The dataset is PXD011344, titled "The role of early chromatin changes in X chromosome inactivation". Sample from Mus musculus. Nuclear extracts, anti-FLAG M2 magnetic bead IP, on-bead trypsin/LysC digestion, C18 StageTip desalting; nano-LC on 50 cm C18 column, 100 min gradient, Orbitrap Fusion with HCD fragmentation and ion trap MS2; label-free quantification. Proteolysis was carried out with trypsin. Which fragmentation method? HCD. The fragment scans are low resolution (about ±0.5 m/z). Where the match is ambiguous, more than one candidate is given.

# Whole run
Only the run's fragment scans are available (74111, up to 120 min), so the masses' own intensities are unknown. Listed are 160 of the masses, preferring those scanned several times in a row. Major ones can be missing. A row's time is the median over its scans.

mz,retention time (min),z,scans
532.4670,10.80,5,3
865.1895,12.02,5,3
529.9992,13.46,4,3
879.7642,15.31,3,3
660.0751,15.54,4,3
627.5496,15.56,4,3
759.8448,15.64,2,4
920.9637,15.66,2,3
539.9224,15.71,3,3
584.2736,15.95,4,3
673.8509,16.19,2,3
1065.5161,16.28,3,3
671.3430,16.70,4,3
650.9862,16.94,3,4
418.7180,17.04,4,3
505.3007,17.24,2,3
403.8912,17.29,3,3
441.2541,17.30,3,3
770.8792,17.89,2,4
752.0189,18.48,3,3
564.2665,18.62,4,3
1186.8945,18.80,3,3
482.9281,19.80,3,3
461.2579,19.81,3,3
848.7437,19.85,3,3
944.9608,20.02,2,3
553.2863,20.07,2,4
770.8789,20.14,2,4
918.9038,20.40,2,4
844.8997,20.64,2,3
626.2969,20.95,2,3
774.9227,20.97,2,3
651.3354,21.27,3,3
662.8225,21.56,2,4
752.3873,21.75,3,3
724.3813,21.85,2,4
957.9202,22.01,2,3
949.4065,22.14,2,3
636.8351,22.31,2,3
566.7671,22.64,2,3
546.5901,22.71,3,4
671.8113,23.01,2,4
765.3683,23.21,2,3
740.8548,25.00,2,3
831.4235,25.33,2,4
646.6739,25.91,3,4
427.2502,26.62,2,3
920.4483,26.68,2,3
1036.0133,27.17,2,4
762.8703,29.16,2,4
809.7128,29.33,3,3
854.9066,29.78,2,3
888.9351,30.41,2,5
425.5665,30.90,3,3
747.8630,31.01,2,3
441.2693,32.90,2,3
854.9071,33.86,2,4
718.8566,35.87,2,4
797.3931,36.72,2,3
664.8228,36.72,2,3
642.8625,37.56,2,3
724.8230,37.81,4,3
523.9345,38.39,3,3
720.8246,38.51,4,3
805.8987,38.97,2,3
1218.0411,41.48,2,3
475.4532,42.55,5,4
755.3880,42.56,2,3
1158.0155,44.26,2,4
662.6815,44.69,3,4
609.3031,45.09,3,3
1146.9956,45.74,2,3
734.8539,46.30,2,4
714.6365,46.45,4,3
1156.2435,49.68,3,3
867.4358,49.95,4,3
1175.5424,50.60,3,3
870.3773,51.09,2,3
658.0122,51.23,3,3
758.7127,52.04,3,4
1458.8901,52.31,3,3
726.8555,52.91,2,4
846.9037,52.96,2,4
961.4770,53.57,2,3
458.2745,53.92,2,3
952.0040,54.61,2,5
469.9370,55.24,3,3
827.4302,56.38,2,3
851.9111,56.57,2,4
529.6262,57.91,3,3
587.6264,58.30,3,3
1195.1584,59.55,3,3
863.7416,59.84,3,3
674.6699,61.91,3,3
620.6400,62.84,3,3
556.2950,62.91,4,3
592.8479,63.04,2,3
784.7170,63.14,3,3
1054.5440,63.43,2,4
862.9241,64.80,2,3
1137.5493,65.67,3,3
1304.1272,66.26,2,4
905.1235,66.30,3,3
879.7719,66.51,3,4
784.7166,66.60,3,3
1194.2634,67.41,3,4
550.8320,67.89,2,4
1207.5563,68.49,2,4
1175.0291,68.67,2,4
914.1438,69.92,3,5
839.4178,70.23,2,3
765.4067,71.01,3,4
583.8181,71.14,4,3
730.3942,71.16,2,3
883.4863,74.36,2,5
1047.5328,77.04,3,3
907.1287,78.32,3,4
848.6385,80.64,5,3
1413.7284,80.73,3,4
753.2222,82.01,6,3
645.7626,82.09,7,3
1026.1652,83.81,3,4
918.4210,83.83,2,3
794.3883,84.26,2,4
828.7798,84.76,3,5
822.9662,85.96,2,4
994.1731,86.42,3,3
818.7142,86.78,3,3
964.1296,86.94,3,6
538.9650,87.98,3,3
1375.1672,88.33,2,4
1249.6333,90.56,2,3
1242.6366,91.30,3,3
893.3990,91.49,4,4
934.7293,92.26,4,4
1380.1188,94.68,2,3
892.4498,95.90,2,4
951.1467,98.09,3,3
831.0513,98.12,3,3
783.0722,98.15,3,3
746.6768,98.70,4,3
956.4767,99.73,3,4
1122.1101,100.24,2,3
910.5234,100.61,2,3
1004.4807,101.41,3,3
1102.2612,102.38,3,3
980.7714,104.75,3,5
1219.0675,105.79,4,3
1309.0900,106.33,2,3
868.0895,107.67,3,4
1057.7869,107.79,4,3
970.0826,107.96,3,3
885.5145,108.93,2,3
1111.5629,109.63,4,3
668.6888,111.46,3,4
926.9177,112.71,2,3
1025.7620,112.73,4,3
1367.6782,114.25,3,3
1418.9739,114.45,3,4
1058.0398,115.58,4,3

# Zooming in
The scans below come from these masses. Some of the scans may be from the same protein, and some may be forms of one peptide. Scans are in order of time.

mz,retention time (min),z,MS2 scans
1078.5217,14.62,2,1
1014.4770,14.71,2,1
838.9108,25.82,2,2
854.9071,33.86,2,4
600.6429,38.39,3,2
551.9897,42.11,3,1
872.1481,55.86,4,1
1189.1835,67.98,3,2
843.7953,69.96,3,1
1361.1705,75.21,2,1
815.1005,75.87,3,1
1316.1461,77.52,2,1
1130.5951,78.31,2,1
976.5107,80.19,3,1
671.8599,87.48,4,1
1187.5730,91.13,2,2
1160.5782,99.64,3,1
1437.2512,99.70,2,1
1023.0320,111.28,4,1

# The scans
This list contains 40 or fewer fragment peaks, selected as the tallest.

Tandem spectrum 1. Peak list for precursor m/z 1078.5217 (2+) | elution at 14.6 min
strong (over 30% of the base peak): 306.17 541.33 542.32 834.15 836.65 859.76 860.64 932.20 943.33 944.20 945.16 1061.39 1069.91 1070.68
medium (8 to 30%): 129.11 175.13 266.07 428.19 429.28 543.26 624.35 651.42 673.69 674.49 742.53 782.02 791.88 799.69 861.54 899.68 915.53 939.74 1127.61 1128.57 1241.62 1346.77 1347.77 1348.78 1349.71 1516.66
Identified fragments:
175.13: y1
306.17: y2
1127.61: y9
1241.62: y10
915.53: b8
1069.91: precursor-H2O²⁺
1128.57: y9 isotope
ID: KALEDETKNHEAQIQDMR
Reliability: 0.90
Protein: Myosin-10 (Myh10, Q61879)

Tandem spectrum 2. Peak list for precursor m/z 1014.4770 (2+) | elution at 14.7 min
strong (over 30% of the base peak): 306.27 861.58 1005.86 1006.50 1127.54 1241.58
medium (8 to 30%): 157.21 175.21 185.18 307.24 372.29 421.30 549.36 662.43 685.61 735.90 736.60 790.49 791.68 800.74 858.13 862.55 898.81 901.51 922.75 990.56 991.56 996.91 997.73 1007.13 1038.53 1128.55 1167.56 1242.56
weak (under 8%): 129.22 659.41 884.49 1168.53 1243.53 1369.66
Compared with scan 1, the neutral mass is about 128.09 Da lighter. Shared peaks include that scan's y1, y2, y9 and y10.
Identified fragments:
175.21: y1
306.27: y2
421.30: y3
549.36: y4
662.43: y5
790.49: y6
861.58: y7
990.56: y8
1127.54: y9
1241.58: y10
1369.66: y11
685.61: y11²⁺
735.90: y12²⁺
800.74: y13²⁺
858.13: y14²⁺
922.75: y15²⁺
185.18: b2
659.41: b6
901.51: b8
1038.53: b9
1167.56: b10
791.68: y13-H2O²⁺
884.49: b8-NH3
157.21: a2 or y1-H2O
1005.86: precursor-H2O²⁺
862.55: y7 isotope
991.56: y8 isotope
1128.55: y9 isotope
1168.53: b10 isotope
1242.56: y10 isotope
ID: ALEDETKNHEAQIQDMR
Reliability: 0.99
Protein: Myosin-10 (Myh10, Q61879)

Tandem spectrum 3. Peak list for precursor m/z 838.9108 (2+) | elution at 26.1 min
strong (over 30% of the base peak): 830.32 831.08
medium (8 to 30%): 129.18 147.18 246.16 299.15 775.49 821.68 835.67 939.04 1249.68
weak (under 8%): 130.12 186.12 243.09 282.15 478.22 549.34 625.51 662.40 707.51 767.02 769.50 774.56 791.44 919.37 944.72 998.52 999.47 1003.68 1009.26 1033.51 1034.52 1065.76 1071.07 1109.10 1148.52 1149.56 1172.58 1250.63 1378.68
Identified fragments:
147.18: y1
246.16: y2
478.22: y4
549.34: y5
662.40: y6
791.44: y7
919.37: y8
1033.51: y9
1148.52: y10
1249.68: y11
625.51: y11²⁺
1378.68: y12
186.12: b2
299.15: b3
129.18: y1-H2O
282.15: b3-NH3
998.52: b9-NH3
830.32: precursor-H2O²⁺
999.47: b9-NH3 isotope
1149.56: y10 isotope
1250.63: y11 isotope
ID: QGLETDNKELACEVK
Reliability: 0.99
Protein: Myosin-10 (Myh10, Q61879)

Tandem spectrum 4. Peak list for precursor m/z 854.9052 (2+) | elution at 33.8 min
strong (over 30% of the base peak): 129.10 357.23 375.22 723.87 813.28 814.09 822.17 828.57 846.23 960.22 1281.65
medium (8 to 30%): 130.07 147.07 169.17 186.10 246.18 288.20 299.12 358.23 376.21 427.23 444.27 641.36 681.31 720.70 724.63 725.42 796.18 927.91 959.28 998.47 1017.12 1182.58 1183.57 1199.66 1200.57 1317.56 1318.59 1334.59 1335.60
Against scan 3, this peptide measures about 31.99 Da heavier. The peaks in common include scan 3's b2, b3, y1 and y2. Moved by the same mass, divided by the ion's charge: scan 3's y11 to 1281.65, y11²⁺ to 641.36.
Identified fragments:
147.07: y1
246.18: y2
375.22: y3
1281.65: y11
641.36: y11²⁺
186.10: b2
299.12: b3
1199.66: b11
1334.59: b12
129.10: y1-H2O
357.23: y3-H2O
169.17: b2-NH3
998.47: b9-NH3
1182.58: b11-NH3
1317.56: b12-NH3
846.23: precursor-H2O²⁺
376.21: y3 isotope
1183.57: b11-NH3 isotope
1200.57: b11 isotope
1318.59: b12-NH3 isotope
1335.60: b12 isotope
ID: QGLETDNKELAC(diox)EVK
Reliability: 0.90
Protein: Myosin-10 (Myh10, Q61879)

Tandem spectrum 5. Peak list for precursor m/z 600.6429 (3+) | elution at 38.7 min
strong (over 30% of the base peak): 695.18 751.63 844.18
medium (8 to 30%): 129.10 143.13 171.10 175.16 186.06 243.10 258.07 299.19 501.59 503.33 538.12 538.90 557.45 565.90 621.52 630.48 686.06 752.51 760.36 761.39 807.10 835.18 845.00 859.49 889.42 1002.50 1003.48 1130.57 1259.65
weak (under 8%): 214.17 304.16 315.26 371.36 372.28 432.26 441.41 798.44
Identified fragments:
175.16: y1
304.16: y2
432.26: y3
503.33: y4
760.36: y6
889.42: y7
1002.50: y8
1130.57: y9
565.90: y9²⁺
1259.65: y10
630.48: y10²⁺
695.18: y11²⁺
751.63: y12²⁺
844.18: y14²⁺
171.10: b2
299.19: b3
798.44: b7
621.52: y10-H2O²⁺
686.06: y11-H2O²⁺
143.13: a2
501.59: y12³⁺ or y8²⁺
761.39: y6 isotope
1003.48: y8 isotope
ID: IGQLEEQLEQEAKER
Reliability: 0.99
Protein: Myosin-10 (Myh10, Q61879)

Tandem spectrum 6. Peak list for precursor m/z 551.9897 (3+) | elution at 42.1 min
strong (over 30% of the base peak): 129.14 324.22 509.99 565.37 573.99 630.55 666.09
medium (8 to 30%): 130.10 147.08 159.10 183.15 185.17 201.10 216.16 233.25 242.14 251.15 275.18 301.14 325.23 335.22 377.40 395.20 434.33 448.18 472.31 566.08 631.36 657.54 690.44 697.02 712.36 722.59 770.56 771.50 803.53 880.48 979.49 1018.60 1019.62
Identified fragments:
147.08: y1
275.18: y2
690.44: y6
803.53: y7
1018.60: y9
509.99: y9²⁺
573.99: y10²⁺
630.55: y11²⁺
666.09: y12²⁺
722.59: y13²⁺
324.22: b3
395.20: b4
129.14: y1-H2O
183.15: a2
1019.62: y9 isotope
ID: (pyro)-QVLALQSQLADTKKK
Reliability: 0.99
Protein: Myosin-10 (Myh10, Q61879)

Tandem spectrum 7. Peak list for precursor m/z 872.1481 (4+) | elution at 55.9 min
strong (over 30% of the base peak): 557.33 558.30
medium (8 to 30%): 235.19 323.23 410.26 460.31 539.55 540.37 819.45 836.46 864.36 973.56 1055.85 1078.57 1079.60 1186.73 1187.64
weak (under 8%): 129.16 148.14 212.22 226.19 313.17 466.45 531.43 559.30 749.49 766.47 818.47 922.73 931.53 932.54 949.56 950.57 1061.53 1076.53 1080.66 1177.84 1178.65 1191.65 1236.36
Identified fragments:
148.14: y1
235.19: y2
460.31: y4
557.33: y5
749.49: b7
836.46: b8
949.56: b9
1078.57: b10
1191.65: b11
1186.73: b22²⁺
1236.36: b23²⁺
818.47: b8-H2O
819.45: b8-NH3
931.53: b9-H2O
1061.53: b10-NH3
1177.84: b22-H2O²⁺
558.30: y5 isotope
950.57: b9 isotope
1079.60: b10 isotope
ID: QLHIEGASLELSDDDTESKTSDVNDTQPPQSE
Reliability: 0.90
Protein: Myosin-10 (Myh10, Q61879)

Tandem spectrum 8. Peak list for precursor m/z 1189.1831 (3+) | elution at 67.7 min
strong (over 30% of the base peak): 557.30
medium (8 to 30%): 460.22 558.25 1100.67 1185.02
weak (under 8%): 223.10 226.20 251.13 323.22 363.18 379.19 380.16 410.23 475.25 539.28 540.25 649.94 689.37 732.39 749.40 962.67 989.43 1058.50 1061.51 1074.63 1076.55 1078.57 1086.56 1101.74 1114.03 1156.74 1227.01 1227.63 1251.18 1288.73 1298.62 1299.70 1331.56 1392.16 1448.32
Identified fragments:
363.18: y3
460.22: y4
557.30: y5
989.43: y18²⁺
379.19: b3
749.40: b7
1078.57: b10
539.28: y5-H2O
1298.62: y12-H2O
732.39: b7-NH3
1061.51: b10-NH3
1076.55: b20-H3PO4²⁺
1392.16: b26-H3PO4²⁺
558.25: y5 isotope
1299.70: y12-H2O isotope
ID: QLHIEGASLELS(ph)DDDTESKTSDVNDTQPPQSE
Reliability: 0.30
Next best: QLHIEGASLELSDDDTES(ph)KTSDVNDTQPPQSE [0.20]; QLHIEGASLELSDDDTESKTS(ph)DVNDTQPPQSE [0.10]; QLHIEGASLELSDDDT(ph)ESKTSDVNDTQPPQSE [0.05]; none of these [0.35]
Protein: Myosin-10 (Myh10, Q61879), if the peptide is right

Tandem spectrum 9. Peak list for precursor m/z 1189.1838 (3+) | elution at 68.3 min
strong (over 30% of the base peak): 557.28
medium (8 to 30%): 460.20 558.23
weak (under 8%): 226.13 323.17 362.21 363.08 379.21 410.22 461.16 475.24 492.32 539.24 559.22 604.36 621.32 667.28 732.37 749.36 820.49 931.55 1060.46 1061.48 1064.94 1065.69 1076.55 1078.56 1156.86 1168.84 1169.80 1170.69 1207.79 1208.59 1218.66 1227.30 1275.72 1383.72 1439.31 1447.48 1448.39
Identified fragments:
460.20: y4
557.28: y5
379.21: b3
492.32: b4
621.32: b5
749.36: b7
1078.56: b10
539.24: y5-H2O
1060.46: b10-H2O
1061.48: b10-NH3
1076.55: b20-H3PO4²⁺
461.16: y4 isotope
558.23: y5 isotope
ID: QLHIEGASLELSDDDTES(ph)KTSDVNDTQPPQSE
Reliability: 0.30
Next best: QLHIEGASLELSDDDTESKTS(ph)DVNDTQPPQSE [0.15]; QLHIEGASLELS(ph)DDDTESKTSDVNDTQPPQSE [0.15]; QLHIEGASLELSDDDTESKT(ph)SDVNDTQPPQSE [0.10]; none of these [0.30]
Protein: Myosin-10 (Myh10, Q61879), if the peptide is right

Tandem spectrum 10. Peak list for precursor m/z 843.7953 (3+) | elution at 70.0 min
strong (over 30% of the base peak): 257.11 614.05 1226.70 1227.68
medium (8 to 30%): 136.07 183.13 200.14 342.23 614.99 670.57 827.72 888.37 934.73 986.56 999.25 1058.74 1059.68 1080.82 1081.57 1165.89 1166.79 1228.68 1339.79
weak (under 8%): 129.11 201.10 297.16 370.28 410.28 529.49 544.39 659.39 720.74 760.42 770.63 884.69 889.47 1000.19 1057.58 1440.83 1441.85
Identified fragments:
544.39: y4
659.39: y5
760.42: y6
888.37: y7
1058.74: y9
1226.70: y11
614.05: y11²⁺
1339.79: y12
670.57: y12²⁺
1440.83: y13
770.63: y14²⁺
827.72: y15²⁺
934.73: y17²⁺
999.25: y18²⁺
1080.82: y19²⁺
1165.89: y21²⁺
200.14: b2
257.11: b3
129.11: b3²⁺
370.28: b4
1057.58: b20²⁺
183.13: b2-NH3
342.23: a4
136.07: immonium Y
889.47: y7 isotope
1059.68: y9 isotope
1227.68: y11 isotope
1441.85: y13 isotope
ID: AQGLYETINVTIPAGIQTDQKIR
Reliability: 0.99
Protein: DnaJ homolog subfamily A member 3, mitochondrial (Dnaja3, Q99M87)

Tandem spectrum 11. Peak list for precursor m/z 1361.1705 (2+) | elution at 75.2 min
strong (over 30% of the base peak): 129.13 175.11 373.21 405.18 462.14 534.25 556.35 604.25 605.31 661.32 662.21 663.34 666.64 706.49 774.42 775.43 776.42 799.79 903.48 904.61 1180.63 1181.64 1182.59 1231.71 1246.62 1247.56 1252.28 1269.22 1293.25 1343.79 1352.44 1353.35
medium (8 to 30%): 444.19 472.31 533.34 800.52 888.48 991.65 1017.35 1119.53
Identified fragments:
175.11: y1
405.18: y3
534.25: y4
662.21: y5
775.43: y6
888.48: y7
1017.35: y8
1246.62: y10
462.14: b4
533.34: b5
604.25: b6
661.32: b7
774.42: b8
903.48: b9
1231.71: b12
444.19: b4-H2O
776.42: y6 isotope
ID: FAKDAAGLESQLQDTQELLQEETR at M+1
Reliability: 0.65
Next best: FAKDAAGLESQ(deam)LQDTQELLQEETR [0.15]; none of these [0.20]
Protein: Myosin-10 (Myh10, Q61879), if the peptide is right

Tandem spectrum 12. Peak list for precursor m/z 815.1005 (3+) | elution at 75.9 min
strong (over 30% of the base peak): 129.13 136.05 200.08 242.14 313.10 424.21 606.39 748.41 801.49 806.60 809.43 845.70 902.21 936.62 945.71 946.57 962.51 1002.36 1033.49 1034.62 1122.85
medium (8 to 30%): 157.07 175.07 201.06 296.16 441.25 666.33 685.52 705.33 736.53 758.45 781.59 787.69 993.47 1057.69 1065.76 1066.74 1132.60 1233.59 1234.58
Identified fragments:
606.39: y5
705.33: y6
962.51: y8
1033.49: y9
1132.60: y10
1233.59: y11
845.70: y15²⁺
902.21: y16²⁺
945.71: y17²⁺
1002.36: y18²⁺
1122.85: y20²⁺
200.08: b2
313.10: b3
157.07: b3²⁺
441.25: b4
129.13: y1-H2O
296.16: b3-NH3
424.21: b4-NH3
809.43: precursor-H2O³⁺
1034.62: y9 isotope
1234.58: y11 isotope
ID: QALQLSIEQAQTVAEQVEMKAK
Reliability: 0.99
Protein: E3 ubiquitin-protein ligase TRIM71 (Trim71, Q1PSW8)

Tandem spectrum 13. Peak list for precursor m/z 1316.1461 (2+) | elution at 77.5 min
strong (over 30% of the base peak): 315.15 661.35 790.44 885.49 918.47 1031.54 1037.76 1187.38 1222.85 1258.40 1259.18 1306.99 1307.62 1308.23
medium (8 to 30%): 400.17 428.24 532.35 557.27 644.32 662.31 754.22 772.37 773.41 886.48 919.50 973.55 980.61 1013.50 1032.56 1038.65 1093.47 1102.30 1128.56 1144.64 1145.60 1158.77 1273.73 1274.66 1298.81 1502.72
Identified fragments:
532.35: y4
661.35: y5
790.44: y6
918.47: y7
1031.54: y8
1144.64: y9
1273.73: y10
1502.72: y12
1037.76: y17²⁺
1102.30: y18²⁺
1158.77: y19²⁺
1187.38: y20²⁺
1222.85: y21²⁺
1258.40: y22²⁺
315.15: b4
428.24: b5
557.27: b6
644.32: b7
772.37: b8
885.49: b9
1013.50: b10
1128.56: b11
754.22: b8-H2O
400.17: a5
1306.99: precursor-H2O²⁺
1307.62: precursor-NH3²⁺
662.31: y5 isotope
886.48: b9 isotope
919.50: y7 isotope
1032.56: y8 isotope
1145.60: y9 isotope
1274.66: y10 isotope
ID: DAAGLESQLQDTQELLQEETRQK at M+1
Reliability: 0.85
Next best: none of these [0.15]
Protein: Myosin-10 (Myh10, Q61879)

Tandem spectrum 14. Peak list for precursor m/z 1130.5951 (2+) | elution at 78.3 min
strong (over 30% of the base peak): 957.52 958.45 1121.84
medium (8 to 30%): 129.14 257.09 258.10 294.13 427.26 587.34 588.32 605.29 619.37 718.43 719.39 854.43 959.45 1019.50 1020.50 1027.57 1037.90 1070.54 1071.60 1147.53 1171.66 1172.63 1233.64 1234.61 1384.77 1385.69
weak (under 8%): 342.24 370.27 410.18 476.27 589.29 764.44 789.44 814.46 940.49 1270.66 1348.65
Against scan 10, the neutral mass is about 269.19 Da lighter. Shared peaks include scan 10's b3 and b4. Moved by the same mass: that scan's y7 to 619.37 (y5 here), y9 to 789.44 (y7 here), y11 to 957.52 (y9 here), y12 to 1070.54 (y10 here), y13 to 1171.66 (y11 here).
Identified fragments:
619.37: y5
789.44: y7
957.52: y9
1070.54: y10
1171.66: y11
1270.66: y12
1384.77: y13
257.09: b3
370.27: b4
129.14: y1-H2O
940.49: y9-NH3
342.24: a4
1121.84: precursor-H2O²⁺
958.45: y9 isotope
1385.69: y13 isotope
ID: AQGLYETINVTIPAGIQTDQK
Reliability: 0.90
Protein: DnaJ homolog subfamily A member 3, mitochondrial (Dnaja3, Q99M87)

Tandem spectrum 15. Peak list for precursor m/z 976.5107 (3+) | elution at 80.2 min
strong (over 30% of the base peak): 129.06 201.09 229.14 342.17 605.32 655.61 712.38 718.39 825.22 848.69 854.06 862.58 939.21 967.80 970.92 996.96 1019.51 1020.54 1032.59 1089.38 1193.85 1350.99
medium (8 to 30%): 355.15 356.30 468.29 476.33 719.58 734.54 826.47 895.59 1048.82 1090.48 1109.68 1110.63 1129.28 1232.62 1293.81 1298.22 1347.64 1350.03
Identified fragments:
476.33: y4
605.32: y5
718.39: y6
1019.51: y9
1232.62: y11
1347.64: y12
1193.85: y21²⁺
1293.81: y23²⁺
1350.03: y24²⁺
229.14: b2
342.17: b3
734.54: b13²⁺
848.69: b15²⁺
1048.82: b19²⁺
129.06: y1-H2O
201.09: a2
970.92: precursor-H2O³⁺
719.58: y6 isotope
1020.54: y9 isotope
ID: VELAEKANKLQNELDNVSTLLEEAEK
Reliability: 0.90
Protein: Myosin-10 (Myh10, Q61879)

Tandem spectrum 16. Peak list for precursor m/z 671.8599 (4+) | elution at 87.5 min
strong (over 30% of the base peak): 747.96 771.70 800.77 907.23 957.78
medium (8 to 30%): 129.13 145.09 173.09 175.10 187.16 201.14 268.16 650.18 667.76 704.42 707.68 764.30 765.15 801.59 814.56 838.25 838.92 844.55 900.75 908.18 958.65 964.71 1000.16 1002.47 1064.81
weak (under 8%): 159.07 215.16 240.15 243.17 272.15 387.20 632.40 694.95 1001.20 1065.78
Compared with scan 5, this peptide measures about 884.50 Da heavier. Recurring here: scan 5's y1, y8 and y11²⁺.
Identified fragments:
175.10: y1
632.40: y5
1002.47: y8
694.95: y11²⁺
900.75: y15²⁺
964.71: y16²⁺
1000.16: y17²⁺
1064.81: y18²⁺
747.96: y19³⁺
771.70: y20³⁺
800.77: y21³⁺
838.25: y22³⁺
173.09: b2
187.16: b4²⁺
268.16: b3-H2O
145.09: a2
667.76: precursor-H2O⁴⁺
ID: ATISALEAKIGQLEEQLEQEAKER
Reliability: 0.99
Protein: Myosin-10 (Myh10, Q61879)

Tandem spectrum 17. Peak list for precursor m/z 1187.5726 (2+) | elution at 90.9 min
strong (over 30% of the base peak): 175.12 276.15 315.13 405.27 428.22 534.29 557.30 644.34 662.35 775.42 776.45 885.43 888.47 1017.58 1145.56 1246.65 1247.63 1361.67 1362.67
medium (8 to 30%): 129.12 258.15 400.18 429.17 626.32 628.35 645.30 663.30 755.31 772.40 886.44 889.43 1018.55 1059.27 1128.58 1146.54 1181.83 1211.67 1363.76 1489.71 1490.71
Identified fragments:
175.12: y1
276.15: y2
405.27: y3
534.29: y4
662.35: y5
775.42: y6
888.47: y7
1017.58: y8
1145.56: y9
1246.65: y10
1361.67: y11
1489.71: y12
1059.27: y18²⁺
258.15: b3
315.13: b4
428.22: b5
557.30: b6
644.34: b7
772.40: b8
885.43: b9
1128.58: b11
626.32: b7-H2O
755.31: b8-NH3
1211.67: b12-H2O
400.18: a5
663.30: y5 isotope
776.45: y6 isotope
886.44: b9 isotope
889.43: y7 isotope
1018.55: y8 isotope
1146.54: y9 isotope
1247.63: y10 isotope
1362.67: y11 isotope
1490.71: y12 isotope
ID: DAAGLESQLQDTQELLQEETR
Reliability: 0.99
Protein: Myosin-10 (Myh10, Q61879)

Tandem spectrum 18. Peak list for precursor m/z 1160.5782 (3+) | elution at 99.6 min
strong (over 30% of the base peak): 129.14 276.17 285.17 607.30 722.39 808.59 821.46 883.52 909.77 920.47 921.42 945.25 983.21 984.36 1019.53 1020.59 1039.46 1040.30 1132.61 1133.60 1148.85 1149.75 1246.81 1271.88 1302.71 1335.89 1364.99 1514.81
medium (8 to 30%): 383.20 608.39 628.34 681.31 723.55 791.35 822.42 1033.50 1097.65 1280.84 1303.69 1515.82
Identified fragments:
607.30: y5
722.39: y6
821.46: y7
920.47: y8
1019.53: y9
1132.61: y10
1302.71: y12
1514.81: y14
808.59: y15²⁺
1148.85: y22²⁺
1271.88: y24²⁺
1335.89: y25²⁺
909.77: y26³⁺
276.17: b3
983.21: b20²⁺
608.39: y5 isotope
723.55: y6 isotope
822.42: y7 isotope
921.42: y8 isotope
1020.59: y9 isotope
1133.60: y10 isotope
1303.69: y12 isotope
1515.82: y14 isotope
ID: FGAQGSGFGQMDRPSGIAVTPDGLIVVVDFGNNR at M+1
Reliability: 0.55
Next best: FGAQGSGFGQ(deam)MDRPSGIAVTPDGLIVVVDFGNNR [0.25]; FGAQ(deam)GSGFGQMDRPSGIAVTPDGLIVVVDFGNNR [0.05]; none of these [0.15]
Protein: E3 ubiquitin-protein ligase TRIM71 (Trim71, Q1PSW8)

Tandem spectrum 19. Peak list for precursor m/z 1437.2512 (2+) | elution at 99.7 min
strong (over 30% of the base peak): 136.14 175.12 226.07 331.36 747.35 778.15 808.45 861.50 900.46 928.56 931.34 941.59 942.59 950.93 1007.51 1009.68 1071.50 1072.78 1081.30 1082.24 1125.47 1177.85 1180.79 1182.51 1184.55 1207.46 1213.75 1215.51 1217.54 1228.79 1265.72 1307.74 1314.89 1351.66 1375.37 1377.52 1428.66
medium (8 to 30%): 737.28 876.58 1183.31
Identified fragments:
928.56: y8
876.58: y16²⁺
1009.68: b9
1217.54: b11-H2O
ID: TGEPPKFDHLLPLTQGLTHRASSDQK
Reliability: 0.25
Next best: GLLQPQEDDRIMFTPPDQALYLALK at M+1 [0.15]; none of these [0.60]

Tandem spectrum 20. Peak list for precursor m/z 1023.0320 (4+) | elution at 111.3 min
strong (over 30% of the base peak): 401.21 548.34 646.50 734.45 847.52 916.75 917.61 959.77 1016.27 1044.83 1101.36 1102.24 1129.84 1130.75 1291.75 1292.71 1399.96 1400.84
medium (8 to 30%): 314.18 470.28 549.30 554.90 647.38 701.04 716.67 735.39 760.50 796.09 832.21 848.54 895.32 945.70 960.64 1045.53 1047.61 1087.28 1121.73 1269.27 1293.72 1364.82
Identified fragments:
401.21: y3
548.34: y4
647.38: y5
734.45: y6
847.52: y7
960.64: y8
1047.61: y9
1291.75: y11
916.75: y17²⁺
760.50: b15²⁺
796.09: b16²⁺
959.77: b19²⁺
1016.27: b20²⁺
1044.83: b21²⁺
1101.36: b22²⁺
1129.84: b23²⁺
1399.96: b29²⁺
549.30: y4 isotope
735.39: y6 isotope
848.54: y7 isotope
1292.71: y11 isotope
ID: DHYIERGPPGPAAASAAQQLGLGPPFAGAPFSILSVFPER
Reliability: 0.90
Protein: E3 ubiquitin-protein ligase TRIM71 (Trim71, Q1PSW8)

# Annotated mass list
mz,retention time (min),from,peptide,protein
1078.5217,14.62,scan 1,KALEDETKNHEAQIQDMR,Myh10
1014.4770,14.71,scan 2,ALEDETKNHEAQIQDMR,Myh10
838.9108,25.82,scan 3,QGLETDNKELACEVK,Myh10
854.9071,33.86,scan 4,QGLETDNKELAC(diox)EVK,Myh10
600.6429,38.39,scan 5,IGQLEEQLEQEAKER,Myh10
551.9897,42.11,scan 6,(pyro)-QVLALQSQLADTKKK,Myh10
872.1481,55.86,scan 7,QLHIEGASLELSDDDTESKTSDVNDTQPPQSE,Myh10
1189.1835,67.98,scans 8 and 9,QLHIEGASLELS(ph)DDDTESKTSDVNDTQPPQSE (only a guess),"Myh10, if the peptide is right"
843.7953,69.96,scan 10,AQGLYETINVTIPAGIQTDQKIR,Dnaja3
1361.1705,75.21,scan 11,FAKDAAGLESQLQDTQELLQEETR at M+1 (uncertain),"Myh10, if the peptide is right"
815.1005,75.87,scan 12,QALQLSIEQAQTVAEQVEMKAK,Trim71
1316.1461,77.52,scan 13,DAAGLESQLQDTQELLQEETRQK at M+1,Myh10
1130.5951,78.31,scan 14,AQGLYETINVTIPAGIQTDQK,Dnaja3
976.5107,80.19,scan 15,VELAEKANKLQNELDNVSTLLEEAEK,Myh10
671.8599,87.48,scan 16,ATISALEAKIGQLEEQLEQEAKER,Myh10
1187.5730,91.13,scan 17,DAAGLESQLQDTQELLQEETR,Myh10
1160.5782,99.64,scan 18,FGAQGSGFGQMDRPSGIAVTPDGLIVVVDFGNNR at M+1 (modification uncertain),Trim71
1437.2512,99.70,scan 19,TGEPPKFDHLLPLTQGLTHRASSDQK (only a guess),-
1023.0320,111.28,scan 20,DHYIERGPPGPAAASAAQQLGLGPPFAGAPFSILSVFPER,Trim71

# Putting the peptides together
- Scans 1, 2, 3, 4, 5, 6, 7, 13, 15, 16 and 17: 10 peptides of Myosin-10 (Myh10, Q61879). These scans cover residues 1181-1198, 1227-1241, 1276-1301, 1309-1331, 1365-1379, 1814-1837 and 1945-1976 of its 1976 residues. Scans 8, 9 and 11 may belong here too.
- Scans 10 and 14: 2 peptides of DnaJ homolog subfamily A member 3, mitochondrial (Dnaja3, Q99M87). These scans cover residues 365-387 of its 480 residues.
- Scans 12, 18 and 20: 3 peptides of E3 ubiquitin-protein ligase TRIM71 (Trim71, Q1PSW8). These scans cover residues 222-261, 324-345 and 818-851 of its 855 residues.